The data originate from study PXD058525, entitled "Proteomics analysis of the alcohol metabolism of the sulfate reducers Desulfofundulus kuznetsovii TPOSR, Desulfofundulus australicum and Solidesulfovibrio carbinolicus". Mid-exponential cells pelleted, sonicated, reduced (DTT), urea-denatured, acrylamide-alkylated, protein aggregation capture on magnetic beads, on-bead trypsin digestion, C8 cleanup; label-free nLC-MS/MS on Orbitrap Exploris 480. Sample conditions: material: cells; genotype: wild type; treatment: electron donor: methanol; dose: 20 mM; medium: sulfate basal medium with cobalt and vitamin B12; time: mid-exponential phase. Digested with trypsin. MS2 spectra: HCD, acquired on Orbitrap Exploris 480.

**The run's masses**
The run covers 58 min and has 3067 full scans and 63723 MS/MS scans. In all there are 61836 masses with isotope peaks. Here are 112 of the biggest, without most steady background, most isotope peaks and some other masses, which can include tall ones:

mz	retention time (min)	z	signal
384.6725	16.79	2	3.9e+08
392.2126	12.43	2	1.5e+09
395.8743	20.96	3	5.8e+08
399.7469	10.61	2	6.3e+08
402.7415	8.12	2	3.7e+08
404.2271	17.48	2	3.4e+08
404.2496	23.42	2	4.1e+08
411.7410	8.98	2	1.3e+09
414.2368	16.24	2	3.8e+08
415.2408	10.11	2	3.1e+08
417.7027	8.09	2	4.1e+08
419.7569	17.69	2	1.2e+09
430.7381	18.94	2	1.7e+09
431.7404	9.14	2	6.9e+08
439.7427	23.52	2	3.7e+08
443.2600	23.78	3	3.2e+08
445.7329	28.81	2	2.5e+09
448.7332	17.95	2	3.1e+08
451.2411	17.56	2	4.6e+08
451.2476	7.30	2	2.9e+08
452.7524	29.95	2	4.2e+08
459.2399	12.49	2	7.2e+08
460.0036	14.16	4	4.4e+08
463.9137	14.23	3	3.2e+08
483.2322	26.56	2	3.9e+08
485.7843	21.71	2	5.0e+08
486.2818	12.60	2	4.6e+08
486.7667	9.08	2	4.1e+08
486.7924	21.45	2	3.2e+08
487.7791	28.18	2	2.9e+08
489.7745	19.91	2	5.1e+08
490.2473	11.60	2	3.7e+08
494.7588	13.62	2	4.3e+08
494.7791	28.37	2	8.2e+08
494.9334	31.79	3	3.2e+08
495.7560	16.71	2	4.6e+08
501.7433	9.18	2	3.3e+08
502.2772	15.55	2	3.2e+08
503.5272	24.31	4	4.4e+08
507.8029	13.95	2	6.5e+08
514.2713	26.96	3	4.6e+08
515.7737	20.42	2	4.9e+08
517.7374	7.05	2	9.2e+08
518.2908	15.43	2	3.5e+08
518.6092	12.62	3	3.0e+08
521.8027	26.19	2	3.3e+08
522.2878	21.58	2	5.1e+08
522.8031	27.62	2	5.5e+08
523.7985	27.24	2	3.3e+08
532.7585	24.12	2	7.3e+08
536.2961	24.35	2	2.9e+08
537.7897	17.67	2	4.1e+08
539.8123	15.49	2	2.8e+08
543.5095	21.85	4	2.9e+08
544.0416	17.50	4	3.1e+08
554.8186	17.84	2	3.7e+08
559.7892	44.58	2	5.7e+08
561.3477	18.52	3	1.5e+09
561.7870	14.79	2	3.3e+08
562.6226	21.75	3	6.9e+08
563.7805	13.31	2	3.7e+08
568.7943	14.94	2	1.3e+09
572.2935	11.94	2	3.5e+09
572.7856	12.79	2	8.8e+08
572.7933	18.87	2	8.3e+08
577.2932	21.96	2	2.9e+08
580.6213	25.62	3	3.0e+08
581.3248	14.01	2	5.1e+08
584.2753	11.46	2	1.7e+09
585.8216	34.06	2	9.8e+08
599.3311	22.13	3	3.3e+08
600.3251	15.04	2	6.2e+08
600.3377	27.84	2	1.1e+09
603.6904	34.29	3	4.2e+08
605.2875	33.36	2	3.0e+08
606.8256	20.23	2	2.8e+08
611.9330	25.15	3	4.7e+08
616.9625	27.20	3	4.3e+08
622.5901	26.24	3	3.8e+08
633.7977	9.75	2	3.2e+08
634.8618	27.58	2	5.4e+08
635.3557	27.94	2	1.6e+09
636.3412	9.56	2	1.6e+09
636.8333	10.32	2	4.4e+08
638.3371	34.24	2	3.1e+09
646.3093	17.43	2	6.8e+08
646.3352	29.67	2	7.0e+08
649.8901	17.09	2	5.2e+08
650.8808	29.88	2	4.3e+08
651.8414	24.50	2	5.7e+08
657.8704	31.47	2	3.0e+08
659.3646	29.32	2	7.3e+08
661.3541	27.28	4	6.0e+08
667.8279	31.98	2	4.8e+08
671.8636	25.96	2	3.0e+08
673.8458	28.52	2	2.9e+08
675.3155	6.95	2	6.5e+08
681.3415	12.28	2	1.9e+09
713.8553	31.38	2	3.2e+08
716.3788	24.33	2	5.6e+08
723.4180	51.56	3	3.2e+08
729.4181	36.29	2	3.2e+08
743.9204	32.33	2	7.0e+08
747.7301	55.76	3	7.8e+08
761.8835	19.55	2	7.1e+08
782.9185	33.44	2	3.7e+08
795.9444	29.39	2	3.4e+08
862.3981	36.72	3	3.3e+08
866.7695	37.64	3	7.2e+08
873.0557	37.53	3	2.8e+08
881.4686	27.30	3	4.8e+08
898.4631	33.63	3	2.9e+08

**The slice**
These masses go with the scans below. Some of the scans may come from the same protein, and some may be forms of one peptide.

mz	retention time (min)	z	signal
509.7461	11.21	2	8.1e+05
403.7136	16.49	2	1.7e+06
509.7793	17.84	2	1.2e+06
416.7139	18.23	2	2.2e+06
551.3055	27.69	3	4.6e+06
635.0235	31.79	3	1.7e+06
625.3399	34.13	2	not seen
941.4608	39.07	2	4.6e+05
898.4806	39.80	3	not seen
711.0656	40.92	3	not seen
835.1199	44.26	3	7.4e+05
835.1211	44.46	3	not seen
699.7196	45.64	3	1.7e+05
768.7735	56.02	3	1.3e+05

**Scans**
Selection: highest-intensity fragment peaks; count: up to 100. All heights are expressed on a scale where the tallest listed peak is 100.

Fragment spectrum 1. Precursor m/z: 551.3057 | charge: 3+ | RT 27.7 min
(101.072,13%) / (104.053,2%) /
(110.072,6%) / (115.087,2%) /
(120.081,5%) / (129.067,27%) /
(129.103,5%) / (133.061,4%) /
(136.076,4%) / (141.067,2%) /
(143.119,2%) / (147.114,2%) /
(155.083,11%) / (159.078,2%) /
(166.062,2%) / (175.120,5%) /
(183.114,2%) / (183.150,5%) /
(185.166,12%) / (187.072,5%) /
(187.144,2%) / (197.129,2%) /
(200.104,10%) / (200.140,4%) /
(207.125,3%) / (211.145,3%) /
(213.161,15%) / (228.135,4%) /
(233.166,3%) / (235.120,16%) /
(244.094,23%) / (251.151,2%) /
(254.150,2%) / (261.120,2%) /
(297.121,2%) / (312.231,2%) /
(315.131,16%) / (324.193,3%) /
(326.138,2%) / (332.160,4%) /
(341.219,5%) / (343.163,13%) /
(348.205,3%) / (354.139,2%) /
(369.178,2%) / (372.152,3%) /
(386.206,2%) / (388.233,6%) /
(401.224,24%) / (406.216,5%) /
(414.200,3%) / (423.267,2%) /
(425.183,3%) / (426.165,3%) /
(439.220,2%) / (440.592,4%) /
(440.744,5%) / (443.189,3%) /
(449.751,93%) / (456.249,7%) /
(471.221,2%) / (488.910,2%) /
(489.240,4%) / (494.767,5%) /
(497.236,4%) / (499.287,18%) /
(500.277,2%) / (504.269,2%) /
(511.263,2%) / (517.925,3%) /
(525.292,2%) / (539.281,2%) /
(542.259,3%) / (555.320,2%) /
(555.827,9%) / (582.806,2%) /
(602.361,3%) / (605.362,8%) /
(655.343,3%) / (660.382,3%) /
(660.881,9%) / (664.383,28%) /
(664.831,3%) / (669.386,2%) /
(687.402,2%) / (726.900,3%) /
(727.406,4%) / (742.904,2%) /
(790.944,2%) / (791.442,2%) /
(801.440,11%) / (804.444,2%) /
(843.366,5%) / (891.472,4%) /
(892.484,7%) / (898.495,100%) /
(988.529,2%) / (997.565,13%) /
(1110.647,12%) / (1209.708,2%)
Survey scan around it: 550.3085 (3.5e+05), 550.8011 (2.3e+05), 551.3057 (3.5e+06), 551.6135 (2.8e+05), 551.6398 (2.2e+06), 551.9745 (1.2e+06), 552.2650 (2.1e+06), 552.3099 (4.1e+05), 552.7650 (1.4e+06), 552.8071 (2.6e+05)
Annotation: 175.120 y1+ +R; 388.233 y4+ +GGV; 664.383 y6+ +LY; 801.440 y7+ +H; 401.224 y7++; 898.495 y8+ +P; 449.751 y8++; 997.565 y9+ +V; 499.287 y9++; 1110.647 y10+ +L; 555.827 y10++; 1209.708 y11+ +V; 605.362 y11++; 669.386 y12++ +Q; 726.900 y13++ +D; 129.067 b2+ +AG; 200.104 b3+ +A; 315.131 b4+ +D; 443.189 b5+ +Q; 542.259 b6+ +V; 655.343 b7+ +L; 988.529 b10+ +VPH; 494.767 b10++; 660.881 y12-NH3++; 297.121 b4-H2O+; 425.183 b5-H2O+; 426.165 b5-NH3+; 101.072 a2+; 159.078 int. AD-CO; 185.166 int. VL-CO; 187.072 int. AD; 197.129 int. VP; 200.140 int. QV-CO; 207.125 int. PH-CO; 213.161 int. VL; 228.135 int. QV; 235.120 int. PH; 244.094 int. DQ; 251.151 int. HL; 312.231 int. VLV; 341.219 int. QVL; 343.163 int. DQV; 348.205 int. PHL; 372.152 int. GADQ; 414.200 int. ADQV; 456.249 int. DQVL; 110.072 immonium H; 136.076 immonium Y; 727.406 y13++ 13C
Top hit: AGADQVLVPHLYGGVR
Confidence: 0.99

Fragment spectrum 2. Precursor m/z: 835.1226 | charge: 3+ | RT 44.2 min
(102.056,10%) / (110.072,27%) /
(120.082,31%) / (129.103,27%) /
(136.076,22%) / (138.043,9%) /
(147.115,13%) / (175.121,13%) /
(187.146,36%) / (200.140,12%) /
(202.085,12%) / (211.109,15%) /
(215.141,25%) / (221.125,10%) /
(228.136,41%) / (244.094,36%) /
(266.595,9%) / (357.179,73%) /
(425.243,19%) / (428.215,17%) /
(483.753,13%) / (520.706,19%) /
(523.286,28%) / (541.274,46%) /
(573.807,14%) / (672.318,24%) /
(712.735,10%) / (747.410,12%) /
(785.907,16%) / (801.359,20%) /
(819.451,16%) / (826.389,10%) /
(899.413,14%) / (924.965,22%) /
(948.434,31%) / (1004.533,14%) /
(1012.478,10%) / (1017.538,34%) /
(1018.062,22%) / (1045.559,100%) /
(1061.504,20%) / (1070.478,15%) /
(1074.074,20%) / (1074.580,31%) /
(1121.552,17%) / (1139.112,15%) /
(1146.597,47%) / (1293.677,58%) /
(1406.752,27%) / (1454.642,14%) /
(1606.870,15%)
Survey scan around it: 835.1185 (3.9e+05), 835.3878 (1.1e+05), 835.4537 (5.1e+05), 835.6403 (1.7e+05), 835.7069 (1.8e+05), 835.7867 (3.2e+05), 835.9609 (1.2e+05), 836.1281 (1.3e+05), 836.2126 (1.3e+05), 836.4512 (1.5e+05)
Annotation: 147.115 y1+ +K; 819.451 y7+; 1045.559 y9+ +PE; 523.286 y9++; 1146.597 y10+ +T; 573.807 y10++; 1293.677 y11+ +F; 1406.752 y12+ +L; 1606.870 y14+ +SL; 1017.538 y18++; 1074.074 y19++ +I; 228.136 b2+ +IN; 357.179 b3+ +E; 129.103 y1-H2O+; 211.109 b2-NH3+; 200.140 a2+; 244.094 int. NE; 428.215 int. NEIA; 102.056 immonium E; 120.082 immonium F; 1074.580 y19++ 13C
Top hit: INEIAENISLLFTPENTESLKK
Confidence: 0.90

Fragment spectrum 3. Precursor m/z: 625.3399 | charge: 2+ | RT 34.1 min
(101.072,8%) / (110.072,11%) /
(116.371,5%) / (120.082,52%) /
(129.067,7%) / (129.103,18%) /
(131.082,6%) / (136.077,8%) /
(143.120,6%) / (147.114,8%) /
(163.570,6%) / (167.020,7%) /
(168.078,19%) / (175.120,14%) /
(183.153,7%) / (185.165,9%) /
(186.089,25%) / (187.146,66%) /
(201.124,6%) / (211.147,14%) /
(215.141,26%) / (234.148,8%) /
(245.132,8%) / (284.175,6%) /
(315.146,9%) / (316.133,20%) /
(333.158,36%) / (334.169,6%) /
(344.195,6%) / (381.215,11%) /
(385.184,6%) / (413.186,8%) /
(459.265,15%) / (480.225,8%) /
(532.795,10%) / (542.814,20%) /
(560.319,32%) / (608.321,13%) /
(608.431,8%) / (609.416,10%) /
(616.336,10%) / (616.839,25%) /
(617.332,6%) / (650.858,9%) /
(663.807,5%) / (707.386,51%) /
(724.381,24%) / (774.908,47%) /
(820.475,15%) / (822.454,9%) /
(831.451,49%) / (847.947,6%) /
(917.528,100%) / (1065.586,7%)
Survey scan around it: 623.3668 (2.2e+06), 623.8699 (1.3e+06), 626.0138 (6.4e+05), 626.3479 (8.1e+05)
Annotation: 175.120 y1+ +R; 560.319 y6+; 707.386 y7+ +F; 820.475 y8+ +L; 917.528 y9+ +P; 459.265 y9++; 532.795 y10++ +F; 186.089 b2+ +QG; 333.158 b3+ +F; 168.078 b2-H2O+; 315.146 b3-H2O+; 316.133 b3-NH3+; 413.186 b4-NH3+; 101.072 a1+; 616.336 prec-H2O++; 616.839 prec-NH3++; 201.124 int. TV; 211.147 int. PL; 245.132 int. FP; 120.082 immonium F
Top hit: QGFPLFGGTVAR
Confidence: 0.99

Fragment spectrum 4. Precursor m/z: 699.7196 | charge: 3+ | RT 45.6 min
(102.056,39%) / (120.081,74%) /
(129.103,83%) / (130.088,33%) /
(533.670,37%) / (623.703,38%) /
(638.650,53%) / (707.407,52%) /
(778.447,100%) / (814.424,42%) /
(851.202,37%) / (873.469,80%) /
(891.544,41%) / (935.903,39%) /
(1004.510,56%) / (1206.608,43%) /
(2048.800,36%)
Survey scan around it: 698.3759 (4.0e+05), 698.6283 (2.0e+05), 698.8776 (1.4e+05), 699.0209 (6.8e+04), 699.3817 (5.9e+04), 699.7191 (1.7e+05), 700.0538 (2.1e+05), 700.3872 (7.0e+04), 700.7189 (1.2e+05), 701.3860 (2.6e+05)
Annotation: 873.469 y8+; 1004.510 y9+ +M; 1206.608 y11+ +TT; 707.407 b8+; 778.447 b9+ +A; 129.103 y1-H2O+; 130.088 y1-NH3+; 102.056 immonium E
Top hit: IPPGSAIAAITTMDVQELAAK
Confidence: 0.90

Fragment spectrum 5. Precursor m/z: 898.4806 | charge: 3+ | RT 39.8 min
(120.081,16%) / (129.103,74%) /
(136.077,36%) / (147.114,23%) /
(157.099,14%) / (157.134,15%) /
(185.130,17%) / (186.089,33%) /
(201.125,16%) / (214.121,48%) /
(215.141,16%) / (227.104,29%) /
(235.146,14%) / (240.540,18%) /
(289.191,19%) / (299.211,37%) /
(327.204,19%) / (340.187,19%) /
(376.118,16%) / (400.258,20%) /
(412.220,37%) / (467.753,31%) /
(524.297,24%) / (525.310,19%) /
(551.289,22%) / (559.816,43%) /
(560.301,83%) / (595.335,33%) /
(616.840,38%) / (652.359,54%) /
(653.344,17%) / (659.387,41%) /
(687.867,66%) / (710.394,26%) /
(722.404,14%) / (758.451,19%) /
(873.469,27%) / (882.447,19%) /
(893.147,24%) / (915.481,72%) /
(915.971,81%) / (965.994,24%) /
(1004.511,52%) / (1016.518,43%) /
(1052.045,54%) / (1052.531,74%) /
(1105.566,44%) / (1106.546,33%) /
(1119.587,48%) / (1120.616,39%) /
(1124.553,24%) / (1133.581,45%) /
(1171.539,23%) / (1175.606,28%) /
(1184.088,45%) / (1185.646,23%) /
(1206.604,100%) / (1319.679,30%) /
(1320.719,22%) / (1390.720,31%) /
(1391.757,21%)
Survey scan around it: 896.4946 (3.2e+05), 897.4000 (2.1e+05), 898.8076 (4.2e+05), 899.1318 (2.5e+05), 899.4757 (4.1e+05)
Against scan 4, this peptide measures about 596.28 Da heavier. The peaks in common include that scan's y8+, y9+ and y11+.
Annotation: 147.114 y1+ +K; 289.191 y3+ +AA; 659.387 y6+ +QEL; 758.451 y7+ +V; 873.469 y8+ +D; 1004.511 y9+ +M; 1105.566 y10+ +T; 1206.604 y11+ +T; 1319.679 y12+ +I; 1390.720 y13+ +A; 186.089 b2+ +GQ; 710.394 b7+; 1119.587 b12+; 560.301 b12++; 616.840 b13++ +I; 652.359 b14++ +A; 687.867 b15++ +A; 129.103 y1-H2O+; 201.125 y2-NH3+; 551.289 b12-H2O++; 327.204 int. AIAA; 412.220 int. PGEK; 525.310 int. PGEKI
Top hit: GQPGEKIPPGSAIAAITTMDVQELAAK
Confidence: 0.99

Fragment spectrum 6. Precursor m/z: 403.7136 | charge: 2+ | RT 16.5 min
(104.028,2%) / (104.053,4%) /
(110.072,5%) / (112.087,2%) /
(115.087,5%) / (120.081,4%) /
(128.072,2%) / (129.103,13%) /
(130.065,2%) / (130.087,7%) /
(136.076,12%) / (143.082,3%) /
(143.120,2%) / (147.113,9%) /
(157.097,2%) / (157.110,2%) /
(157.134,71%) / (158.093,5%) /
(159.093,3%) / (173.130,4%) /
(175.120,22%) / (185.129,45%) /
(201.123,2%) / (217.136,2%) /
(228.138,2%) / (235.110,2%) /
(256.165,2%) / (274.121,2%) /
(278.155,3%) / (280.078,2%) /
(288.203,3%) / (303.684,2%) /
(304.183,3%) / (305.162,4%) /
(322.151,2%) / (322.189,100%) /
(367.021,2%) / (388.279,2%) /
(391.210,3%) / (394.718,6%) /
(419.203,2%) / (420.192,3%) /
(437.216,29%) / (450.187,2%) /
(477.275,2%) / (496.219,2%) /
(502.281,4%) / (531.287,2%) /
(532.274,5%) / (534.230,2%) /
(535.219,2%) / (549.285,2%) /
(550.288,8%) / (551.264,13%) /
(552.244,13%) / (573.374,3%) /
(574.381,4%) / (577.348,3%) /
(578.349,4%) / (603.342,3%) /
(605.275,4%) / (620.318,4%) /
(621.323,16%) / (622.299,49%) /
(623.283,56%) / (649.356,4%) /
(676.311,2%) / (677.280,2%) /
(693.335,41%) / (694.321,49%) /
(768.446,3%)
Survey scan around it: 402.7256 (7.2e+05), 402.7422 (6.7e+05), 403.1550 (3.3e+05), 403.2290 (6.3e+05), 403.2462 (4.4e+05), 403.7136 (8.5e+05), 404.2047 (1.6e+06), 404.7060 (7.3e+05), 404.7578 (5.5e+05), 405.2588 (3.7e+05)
Annotation: 175.120 y1+ +R; 322.189 y2+ +F; 437.216 y3+ +D; 551.264 y4+ +N; 622.299 y5+ +A; 693.335 y6+ +A; 185.129 b2+ +LA; 256.165 b3+ +A; 157.110 y1-H2O+; 158.093 y1-NH3+; 305.162 y2-NH3+; 419.203 y3-H2O+; 420.192 y3-NH3+; 534.230 y4-NH3+; 605.275 y5-NH3+; 676.311 y6-NH3+; 157.134 a2+; 115.087 int. AA-CO; 143.082 int. AA; 112.087 immonium R-NH3; 120.081 immonium F
Top hit: LAANDFR
Confidence: 0.99

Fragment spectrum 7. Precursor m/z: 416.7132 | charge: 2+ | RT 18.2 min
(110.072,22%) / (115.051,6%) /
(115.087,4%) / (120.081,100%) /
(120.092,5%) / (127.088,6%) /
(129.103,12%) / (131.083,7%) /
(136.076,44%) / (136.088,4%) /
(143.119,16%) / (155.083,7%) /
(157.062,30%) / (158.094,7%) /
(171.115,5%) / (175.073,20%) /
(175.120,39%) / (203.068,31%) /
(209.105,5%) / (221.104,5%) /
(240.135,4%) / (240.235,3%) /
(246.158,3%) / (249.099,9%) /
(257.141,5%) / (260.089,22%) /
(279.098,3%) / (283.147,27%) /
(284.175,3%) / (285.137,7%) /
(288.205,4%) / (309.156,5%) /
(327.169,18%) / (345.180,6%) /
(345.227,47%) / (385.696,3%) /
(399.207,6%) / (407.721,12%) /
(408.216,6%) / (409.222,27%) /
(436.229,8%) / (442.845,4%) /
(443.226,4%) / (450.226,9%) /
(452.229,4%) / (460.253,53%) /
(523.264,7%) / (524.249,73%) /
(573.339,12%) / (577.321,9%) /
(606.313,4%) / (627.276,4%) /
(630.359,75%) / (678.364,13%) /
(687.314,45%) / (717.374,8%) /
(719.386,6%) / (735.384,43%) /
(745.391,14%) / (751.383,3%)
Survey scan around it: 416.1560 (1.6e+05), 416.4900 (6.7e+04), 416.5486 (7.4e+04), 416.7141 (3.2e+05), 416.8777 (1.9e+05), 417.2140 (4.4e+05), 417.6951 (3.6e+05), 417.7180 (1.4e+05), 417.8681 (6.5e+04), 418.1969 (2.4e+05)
Annotation: 175.120 y1+ +R; 288.205 y2+ +L; 345.227 y3+ +G; 460.253 y4+ +D; 573.339 y5+ +L; 630.359 y6+ +G; 745.391 y7+ +D; 203.068 b2+ +SD; 260.089 b3+ +G; 158.094 y1-NH3+; 443.226 y4-NH3+; 175.073 a2+
Top hit: SDGLDGLR
Confidence: 0.99

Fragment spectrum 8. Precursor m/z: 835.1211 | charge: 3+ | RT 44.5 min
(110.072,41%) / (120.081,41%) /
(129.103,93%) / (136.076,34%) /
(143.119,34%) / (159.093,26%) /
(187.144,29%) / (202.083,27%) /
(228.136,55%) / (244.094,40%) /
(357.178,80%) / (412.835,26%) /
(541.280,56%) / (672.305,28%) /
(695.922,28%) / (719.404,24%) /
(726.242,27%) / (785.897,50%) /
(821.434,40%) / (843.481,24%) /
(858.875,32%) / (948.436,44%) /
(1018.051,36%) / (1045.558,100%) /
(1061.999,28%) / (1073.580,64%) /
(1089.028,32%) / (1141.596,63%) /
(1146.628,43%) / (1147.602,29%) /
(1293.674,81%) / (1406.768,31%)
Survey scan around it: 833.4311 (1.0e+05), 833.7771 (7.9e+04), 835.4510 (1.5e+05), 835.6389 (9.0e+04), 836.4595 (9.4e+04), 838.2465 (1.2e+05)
Same precursor as scan 2 and at about the same time. The peaks in common include scan 2's b2+, b3+, y9+, y11+ and y12+.
Annotation: 1045.558 y9+; 1293.674 y11+ +FT; 1406.768 y12+ +L; 228.136 b2+ +IN; 357.178 b3+ +E; 129.103 y1-H2O+; 120.081 immonium F
Top hit: INEIAENISLLFTPENTESLKK
Confidence: 0.60

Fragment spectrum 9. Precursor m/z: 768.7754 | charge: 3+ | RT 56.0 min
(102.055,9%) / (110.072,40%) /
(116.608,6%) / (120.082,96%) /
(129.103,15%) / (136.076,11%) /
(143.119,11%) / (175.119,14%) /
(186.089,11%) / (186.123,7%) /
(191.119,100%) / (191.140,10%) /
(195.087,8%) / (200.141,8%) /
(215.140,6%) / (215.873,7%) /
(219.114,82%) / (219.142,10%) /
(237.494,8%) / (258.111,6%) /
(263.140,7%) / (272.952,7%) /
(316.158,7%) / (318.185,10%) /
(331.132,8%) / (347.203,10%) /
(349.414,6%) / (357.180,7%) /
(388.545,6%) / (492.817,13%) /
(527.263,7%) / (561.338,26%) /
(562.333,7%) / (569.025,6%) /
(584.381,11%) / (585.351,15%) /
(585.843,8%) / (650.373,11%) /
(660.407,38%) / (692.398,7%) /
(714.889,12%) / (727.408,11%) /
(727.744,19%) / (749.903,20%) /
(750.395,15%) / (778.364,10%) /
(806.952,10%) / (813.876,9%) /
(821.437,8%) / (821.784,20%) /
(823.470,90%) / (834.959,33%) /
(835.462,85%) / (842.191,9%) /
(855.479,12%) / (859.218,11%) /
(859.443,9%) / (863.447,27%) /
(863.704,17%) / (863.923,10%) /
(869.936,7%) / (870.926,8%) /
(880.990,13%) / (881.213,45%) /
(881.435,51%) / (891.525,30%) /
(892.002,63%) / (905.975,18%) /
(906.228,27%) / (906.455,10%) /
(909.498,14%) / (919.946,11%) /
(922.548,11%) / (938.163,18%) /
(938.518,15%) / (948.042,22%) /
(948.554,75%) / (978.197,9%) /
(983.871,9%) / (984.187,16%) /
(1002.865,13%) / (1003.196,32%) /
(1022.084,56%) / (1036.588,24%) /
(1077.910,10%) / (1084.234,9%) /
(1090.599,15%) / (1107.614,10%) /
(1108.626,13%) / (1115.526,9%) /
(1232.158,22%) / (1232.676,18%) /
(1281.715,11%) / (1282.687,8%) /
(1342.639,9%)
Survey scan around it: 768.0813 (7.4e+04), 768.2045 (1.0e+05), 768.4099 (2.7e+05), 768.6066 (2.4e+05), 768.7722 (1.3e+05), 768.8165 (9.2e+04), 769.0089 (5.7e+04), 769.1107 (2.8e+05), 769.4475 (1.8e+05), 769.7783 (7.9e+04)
Annotation: 175.119 y1+ +R; 347.203 y3+ +TA; 561.338 y5+ +TL; 660.407 y6+ +V; 823.470 y7+ +Y; 922.548 y8+ +V; 1036.588 y9+ +N; 1107.614 y10+ +A; 200.141 b2+ +AK; 584.381 b6+; 1090.599 y10-NH3+; 1108.626 b11-H2O+; 102.055 immonium E; 136.076 immonium Y
Top hit: AKTLVAALTQEAANVYVTLTAR
Confidence: 0.90

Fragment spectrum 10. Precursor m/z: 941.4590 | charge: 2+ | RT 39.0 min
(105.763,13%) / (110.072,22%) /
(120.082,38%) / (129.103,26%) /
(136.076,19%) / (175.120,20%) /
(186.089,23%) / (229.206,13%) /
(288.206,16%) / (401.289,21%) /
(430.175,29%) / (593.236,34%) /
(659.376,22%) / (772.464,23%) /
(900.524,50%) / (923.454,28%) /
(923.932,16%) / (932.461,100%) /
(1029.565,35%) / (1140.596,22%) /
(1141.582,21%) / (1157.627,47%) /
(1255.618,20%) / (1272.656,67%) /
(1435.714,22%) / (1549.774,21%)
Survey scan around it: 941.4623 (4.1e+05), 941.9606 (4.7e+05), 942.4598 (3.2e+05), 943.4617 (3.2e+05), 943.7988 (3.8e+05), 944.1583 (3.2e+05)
Annotation: 175.120 y1+ +R; 288.206 y2+ +L; 401.289 y3+ +I; 659.376 y5+ +EE; 772.464 y6+ +L; 900.524 y7+ +Q; 1029.565 y8+ +E; 1157.627 y9+ +Q; 1272.656 y10+ +D; 1435.714 y11+ +Y; 1549.774 y12+ +N; 186.089 b2+ +QG; 1140.596 y9-NH3+; 1255.618 y10-NH3+; 430.175 b4-NH3+; 593.236 b5-NH3+; 932.461 prec-H2O++; 120.082 immonium F; 136.076 immonium Y
Top hit: QGFNYDQEQLEEILR
Confidence: 0.99

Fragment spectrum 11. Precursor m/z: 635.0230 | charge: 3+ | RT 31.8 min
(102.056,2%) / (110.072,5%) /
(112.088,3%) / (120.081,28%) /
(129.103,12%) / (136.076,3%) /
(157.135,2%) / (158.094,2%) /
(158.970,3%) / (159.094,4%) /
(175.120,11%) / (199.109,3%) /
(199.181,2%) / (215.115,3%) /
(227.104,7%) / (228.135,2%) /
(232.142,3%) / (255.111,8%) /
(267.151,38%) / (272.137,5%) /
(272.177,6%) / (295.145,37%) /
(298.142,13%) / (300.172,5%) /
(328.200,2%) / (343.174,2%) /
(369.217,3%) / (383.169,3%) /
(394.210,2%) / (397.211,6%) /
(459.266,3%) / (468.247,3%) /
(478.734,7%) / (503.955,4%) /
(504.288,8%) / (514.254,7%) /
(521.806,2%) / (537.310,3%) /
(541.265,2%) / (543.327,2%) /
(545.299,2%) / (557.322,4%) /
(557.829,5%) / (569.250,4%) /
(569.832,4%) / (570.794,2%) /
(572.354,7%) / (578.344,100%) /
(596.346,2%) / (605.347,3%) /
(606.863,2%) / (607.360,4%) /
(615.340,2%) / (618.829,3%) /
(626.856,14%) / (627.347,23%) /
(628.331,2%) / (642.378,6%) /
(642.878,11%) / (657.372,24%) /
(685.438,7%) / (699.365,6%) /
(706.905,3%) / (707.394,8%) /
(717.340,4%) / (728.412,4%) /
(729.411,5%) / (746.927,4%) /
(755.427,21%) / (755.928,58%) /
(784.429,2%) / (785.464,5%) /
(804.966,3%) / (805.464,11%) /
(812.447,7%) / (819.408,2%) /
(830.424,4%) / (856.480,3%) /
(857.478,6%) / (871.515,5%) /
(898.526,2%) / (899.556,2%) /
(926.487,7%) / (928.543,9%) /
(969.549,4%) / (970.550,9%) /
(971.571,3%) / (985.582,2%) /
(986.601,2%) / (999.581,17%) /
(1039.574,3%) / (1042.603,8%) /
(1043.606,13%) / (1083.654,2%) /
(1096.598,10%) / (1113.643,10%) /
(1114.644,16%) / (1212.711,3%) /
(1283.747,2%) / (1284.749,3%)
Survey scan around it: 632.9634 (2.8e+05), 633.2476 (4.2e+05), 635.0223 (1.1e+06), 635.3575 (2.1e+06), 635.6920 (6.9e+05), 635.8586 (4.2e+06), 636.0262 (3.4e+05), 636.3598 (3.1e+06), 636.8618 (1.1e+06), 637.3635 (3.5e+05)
Annotation: 175.120 y1+ +R; 657.372 y6+; 785.464 y7+ +K; 985.582 y9+ +SL; 1042.603 y10+ +G; 521.806 y10++; 1113.643 y11+ +A; 557.322 y11++; 1212.711 y12+ +V; 606.863 y12++; 1283.747 y13+ +A; 642.378 y13++; 706.905 y14++ +E; 755.427 y15++ +P; 503.955 y15+++; 804.966 y16++ +V; 295.145 b2+ +FF; 394.210 b3+ +V; 158.094 y1-NH3+; 615.340 b12-NH3++; 267.151 a2+; 228.135 int. VAG; 298.142 int. PEA; 397.211 int. VPEA; 468.247 int. PEAVA; 102.056 immonium E; 112.088 immonium R-NH3; 120.081 immonium F; 607.360 y12++ 13C
Top hit: FFVPEAVAGSLKPGQSIR
Confidence: 0.99

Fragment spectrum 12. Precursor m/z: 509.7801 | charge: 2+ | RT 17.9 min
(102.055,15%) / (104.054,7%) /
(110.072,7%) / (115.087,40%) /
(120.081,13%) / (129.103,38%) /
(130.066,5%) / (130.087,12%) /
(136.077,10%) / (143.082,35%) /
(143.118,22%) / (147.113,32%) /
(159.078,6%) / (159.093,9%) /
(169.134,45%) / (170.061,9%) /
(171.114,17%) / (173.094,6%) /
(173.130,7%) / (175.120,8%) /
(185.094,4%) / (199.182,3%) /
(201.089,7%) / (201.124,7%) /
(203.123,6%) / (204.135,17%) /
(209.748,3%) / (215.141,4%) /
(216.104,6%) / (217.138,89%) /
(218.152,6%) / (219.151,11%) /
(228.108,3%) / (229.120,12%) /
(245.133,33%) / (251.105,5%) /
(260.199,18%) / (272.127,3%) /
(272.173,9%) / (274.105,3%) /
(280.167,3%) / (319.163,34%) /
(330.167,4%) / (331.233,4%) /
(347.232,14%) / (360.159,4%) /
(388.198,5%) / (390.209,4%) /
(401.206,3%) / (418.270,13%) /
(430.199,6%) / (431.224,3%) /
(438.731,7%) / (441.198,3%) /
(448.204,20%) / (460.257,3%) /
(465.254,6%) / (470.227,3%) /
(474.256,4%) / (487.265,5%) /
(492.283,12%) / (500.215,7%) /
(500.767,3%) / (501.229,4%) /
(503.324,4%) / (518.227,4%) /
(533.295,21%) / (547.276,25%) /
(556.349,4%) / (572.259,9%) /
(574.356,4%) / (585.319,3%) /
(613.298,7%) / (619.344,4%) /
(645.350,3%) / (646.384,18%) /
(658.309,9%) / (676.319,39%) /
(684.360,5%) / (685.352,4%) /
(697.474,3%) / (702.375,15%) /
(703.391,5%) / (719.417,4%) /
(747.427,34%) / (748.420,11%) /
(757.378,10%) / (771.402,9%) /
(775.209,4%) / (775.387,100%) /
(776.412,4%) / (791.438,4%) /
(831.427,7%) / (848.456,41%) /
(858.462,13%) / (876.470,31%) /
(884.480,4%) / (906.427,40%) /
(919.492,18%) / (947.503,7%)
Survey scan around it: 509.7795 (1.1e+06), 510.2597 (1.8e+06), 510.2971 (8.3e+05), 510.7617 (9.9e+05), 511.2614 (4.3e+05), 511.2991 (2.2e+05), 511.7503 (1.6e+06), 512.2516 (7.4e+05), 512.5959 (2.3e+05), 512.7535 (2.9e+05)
Annotation: 147.113 y1+ +K; 260.199 y2+ +L; 347.232 y3+ +S; 418.270 y4+ +A; 533.295 y5+ +D; 646.384 y6+ +L; 747.427 y7+ +T; 876.470 y8+ +E; 438.731 y8++; 947.503 y9+ +A; 474.256 y9++; 143.082 b2+ +AA; 272.127 b3+ +E; 129.103 y1-H2O+; 130.087 y1-NH3+; 858.462 y8-H2O+; 465.254 y9-H2O++; 115.087 a2+; 500.767 prec-H2O++; 274.105 int. DAS; 330.167 int. TLD; 401.206 int. TLDA; 102.055 immonium E
Top hit: AAETLDASLK
Confidence: 0.99

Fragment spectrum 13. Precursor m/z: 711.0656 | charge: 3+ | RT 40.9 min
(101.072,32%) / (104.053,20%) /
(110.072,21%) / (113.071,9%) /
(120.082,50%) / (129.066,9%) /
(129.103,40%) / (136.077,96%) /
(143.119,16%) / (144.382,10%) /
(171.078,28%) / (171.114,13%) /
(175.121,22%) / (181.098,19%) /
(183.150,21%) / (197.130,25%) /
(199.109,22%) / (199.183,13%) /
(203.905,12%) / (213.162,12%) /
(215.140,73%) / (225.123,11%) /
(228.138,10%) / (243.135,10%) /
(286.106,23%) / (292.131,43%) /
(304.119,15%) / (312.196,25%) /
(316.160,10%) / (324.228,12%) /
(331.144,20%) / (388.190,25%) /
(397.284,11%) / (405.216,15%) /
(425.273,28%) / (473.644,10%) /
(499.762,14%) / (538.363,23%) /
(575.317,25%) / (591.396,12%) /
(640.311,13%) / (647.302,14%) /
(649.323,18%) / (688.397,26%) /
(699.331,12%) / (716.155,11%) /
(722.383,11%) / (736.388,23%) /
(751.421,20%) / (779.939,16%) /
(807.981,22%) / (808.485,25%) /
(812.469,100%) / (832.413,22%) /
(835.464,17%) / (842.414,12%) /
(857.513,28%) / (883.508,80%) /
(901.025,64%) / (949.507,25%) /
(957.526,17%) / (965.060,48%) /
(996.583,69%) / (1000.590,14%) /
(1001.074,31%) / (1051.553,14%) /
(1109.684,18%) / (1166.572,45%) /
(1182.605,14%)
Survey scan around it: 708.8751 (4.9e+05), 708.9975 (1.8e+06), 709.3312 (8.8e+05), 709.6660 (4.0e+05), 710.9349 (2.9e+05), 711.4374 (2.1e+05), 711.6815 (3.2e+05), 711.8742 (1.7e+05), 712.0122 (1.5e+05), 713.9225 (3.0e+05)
Annotation: 175.121 y1+ +R; 575.317 y5+; 688.397 y6+ +L; 835.464 y7+ +F; 949.507 y8+ +N; 751.421 y13++; 807.981 y14++ +L; 857.513 y15++ +V; 901.025 y16++ +S; 965.060 y17++ +Q; 331.144 b3+ +MAQ; 722.383 b13++; 316.160 y3-NH3+; 101.072 immonium Q; 104.053 immonium M; 120.082 immonium F; 808.485 y14++ 13C
Top hit: MAQSVLRPTVVNFLELTGR
Confidence: 0.99

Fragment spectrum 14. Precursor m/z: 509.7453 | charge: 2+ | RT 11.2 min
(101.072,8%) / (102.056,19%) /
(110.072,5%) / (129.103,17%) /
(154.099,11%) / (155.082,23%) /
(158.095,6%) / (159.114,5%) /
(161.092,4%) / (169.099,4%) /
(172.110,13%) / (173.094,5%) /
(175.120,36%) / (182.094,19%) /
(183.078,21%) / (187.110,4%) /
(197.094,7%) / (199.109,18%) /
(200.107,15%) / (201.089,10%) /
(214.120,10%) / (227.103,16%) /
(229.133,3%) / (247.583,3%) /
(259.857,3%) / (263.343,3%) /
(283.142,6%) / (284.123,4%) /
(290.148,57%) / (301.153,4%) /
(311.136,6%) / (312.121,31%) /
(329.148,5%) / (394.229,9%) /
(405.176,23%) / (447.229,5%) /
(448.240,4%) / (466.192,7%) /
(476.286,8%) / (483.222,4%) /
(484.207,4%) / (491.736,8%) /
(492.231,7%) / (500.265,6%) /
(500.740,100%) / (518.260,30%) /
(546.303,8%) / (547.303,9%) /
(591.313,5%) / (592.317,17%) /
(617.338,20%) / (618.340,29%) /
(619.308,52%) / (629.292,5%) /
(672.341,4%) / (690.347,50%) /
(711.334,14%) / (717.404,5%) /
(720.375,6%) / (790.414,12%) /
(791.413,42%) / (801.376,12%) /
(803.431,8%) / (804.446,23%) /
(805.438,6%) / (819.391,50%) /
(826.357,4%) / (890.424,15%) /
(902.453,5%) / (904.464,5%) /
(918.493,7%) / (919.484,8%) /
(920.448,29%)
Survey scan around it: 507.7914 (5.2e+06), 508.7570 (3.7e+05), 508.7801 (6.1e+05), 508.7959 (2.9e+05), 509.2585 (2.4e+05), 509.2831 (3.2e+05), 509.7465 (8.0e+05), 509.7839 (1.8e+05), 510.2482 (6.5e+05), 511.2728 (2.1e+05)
Annotation: 175.120 y1+ +R; 290.148 y2+ +D; 405.176 y3+ +D; 518.260 y4+ +L; 619.308 y5+ +T; 690.347 y6+ +A; 819.391 y7+ +E; 890.424 y8+ +A; 200.107 b2+ +QA; 329.148 b3+ +E; 158.095 y1-NH3+; 672.341 y6-H2O+; 801.376 y7-H2O+; 182.094 b2-H2O+; 183.078 b2-NH3+; 311.136 b3-H2O+; 312.121 b3-NH3+; 483.222 b5-H2O+; 484.207 b5-NH3+; 711.334 b7-H2O+; 826.357 b8-H2O+; 101.072 a1+; 172.110 a2+; 301.153 a3+; 500.740 prec-H2O++; 155.082 int. AT-H2O; 173.094 int. AT; 201.089 int. AE; 102.056 immonium E
Top hit: QAEATLDDR
Confidence: 0.99

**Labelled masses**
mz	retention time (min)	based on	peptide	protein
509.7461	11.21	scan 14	QAEATLDDR	Secretion protein HlyD (A0A4P6I1R0)
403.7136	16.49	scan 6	LAANDFR	MCE family protein (A0A4P6HKZ5)
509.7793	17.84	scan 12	AAETLDASLK	MCE family protein (A0A4P6HKZ5)
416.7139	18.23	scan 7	SDGLDGLR	Potassium channel protein (A0A4P6HNZ6)
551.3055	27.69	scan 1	AGADQVLVPHLYGGVR	Potassium channel protein (A0A4P6HNZ6)
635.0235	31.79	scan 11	FFVPEAVAGSLKPGQSIR	Secretion protein HlyD (A0A4P6I1R0)
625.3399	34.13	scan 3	QGFPLFGGTVAR	MCE family protein (A0A4P6HKZ5)
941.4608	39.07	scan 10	QGFNYDQEQLEEILR	MCE family protein (A0A4P6HKZ5)
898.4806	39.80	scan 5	GQPGEKIPPGSAIAAITTMDVQELAAK	MCE family protein (A0A4P6HKZ5)
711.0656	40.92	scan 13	MAQSVLRPTVVNFLELTGR	Potassium channel protein (A0A4P6HNZ6)
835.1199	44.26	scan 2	INEIAENISLLFTPENTESLKK	MCE family protein (A0A4P6HKZ5)
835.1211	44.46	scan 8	INEIAENISLLFTPENTESLKK (uncertain)	MCE family protein (A0A4P6HKZ5), if the peptide is right
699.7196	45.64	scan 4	IPPGSAIAAITTMDVQELAAK	MCE family protein (A0A4P6HKZ5)
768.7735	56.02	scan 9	AKTLVAALTQEAANVYVTLTAR	Potassium channel protein (A0A4P6HNZ6)

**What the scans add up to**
- Scans 1, 7, 9 and 13: 4 peptides of Potassium channel protein (C3Y92_11390, A0A4P6HNZ6, Solidesulfovibrio carbinolicus). These scans cover residues 191-212, 236-270 and 339-346 of its 349 residues.
- Scans 2, 3, 4, 5, 6, 10 and 12: 7 peptides of MCE family protein (C3Y92_00100, A0A4P6HKZ5, Solidesulfovibrio carbinolicus). These scans cover residues 91-102, 120-146, 158-179, 193-199, 212-221 and 257-271 of its 303 residues. Scan 8 may belong here too.
- Scans 11 and 14: 2 peptides of Secretion protein HlyD (C3Y92_11045, A0A4P6I1R0, Solidesulfovibrio carbinolicus). These scans cover residues 85-93 and 237-254 of its 326 residues.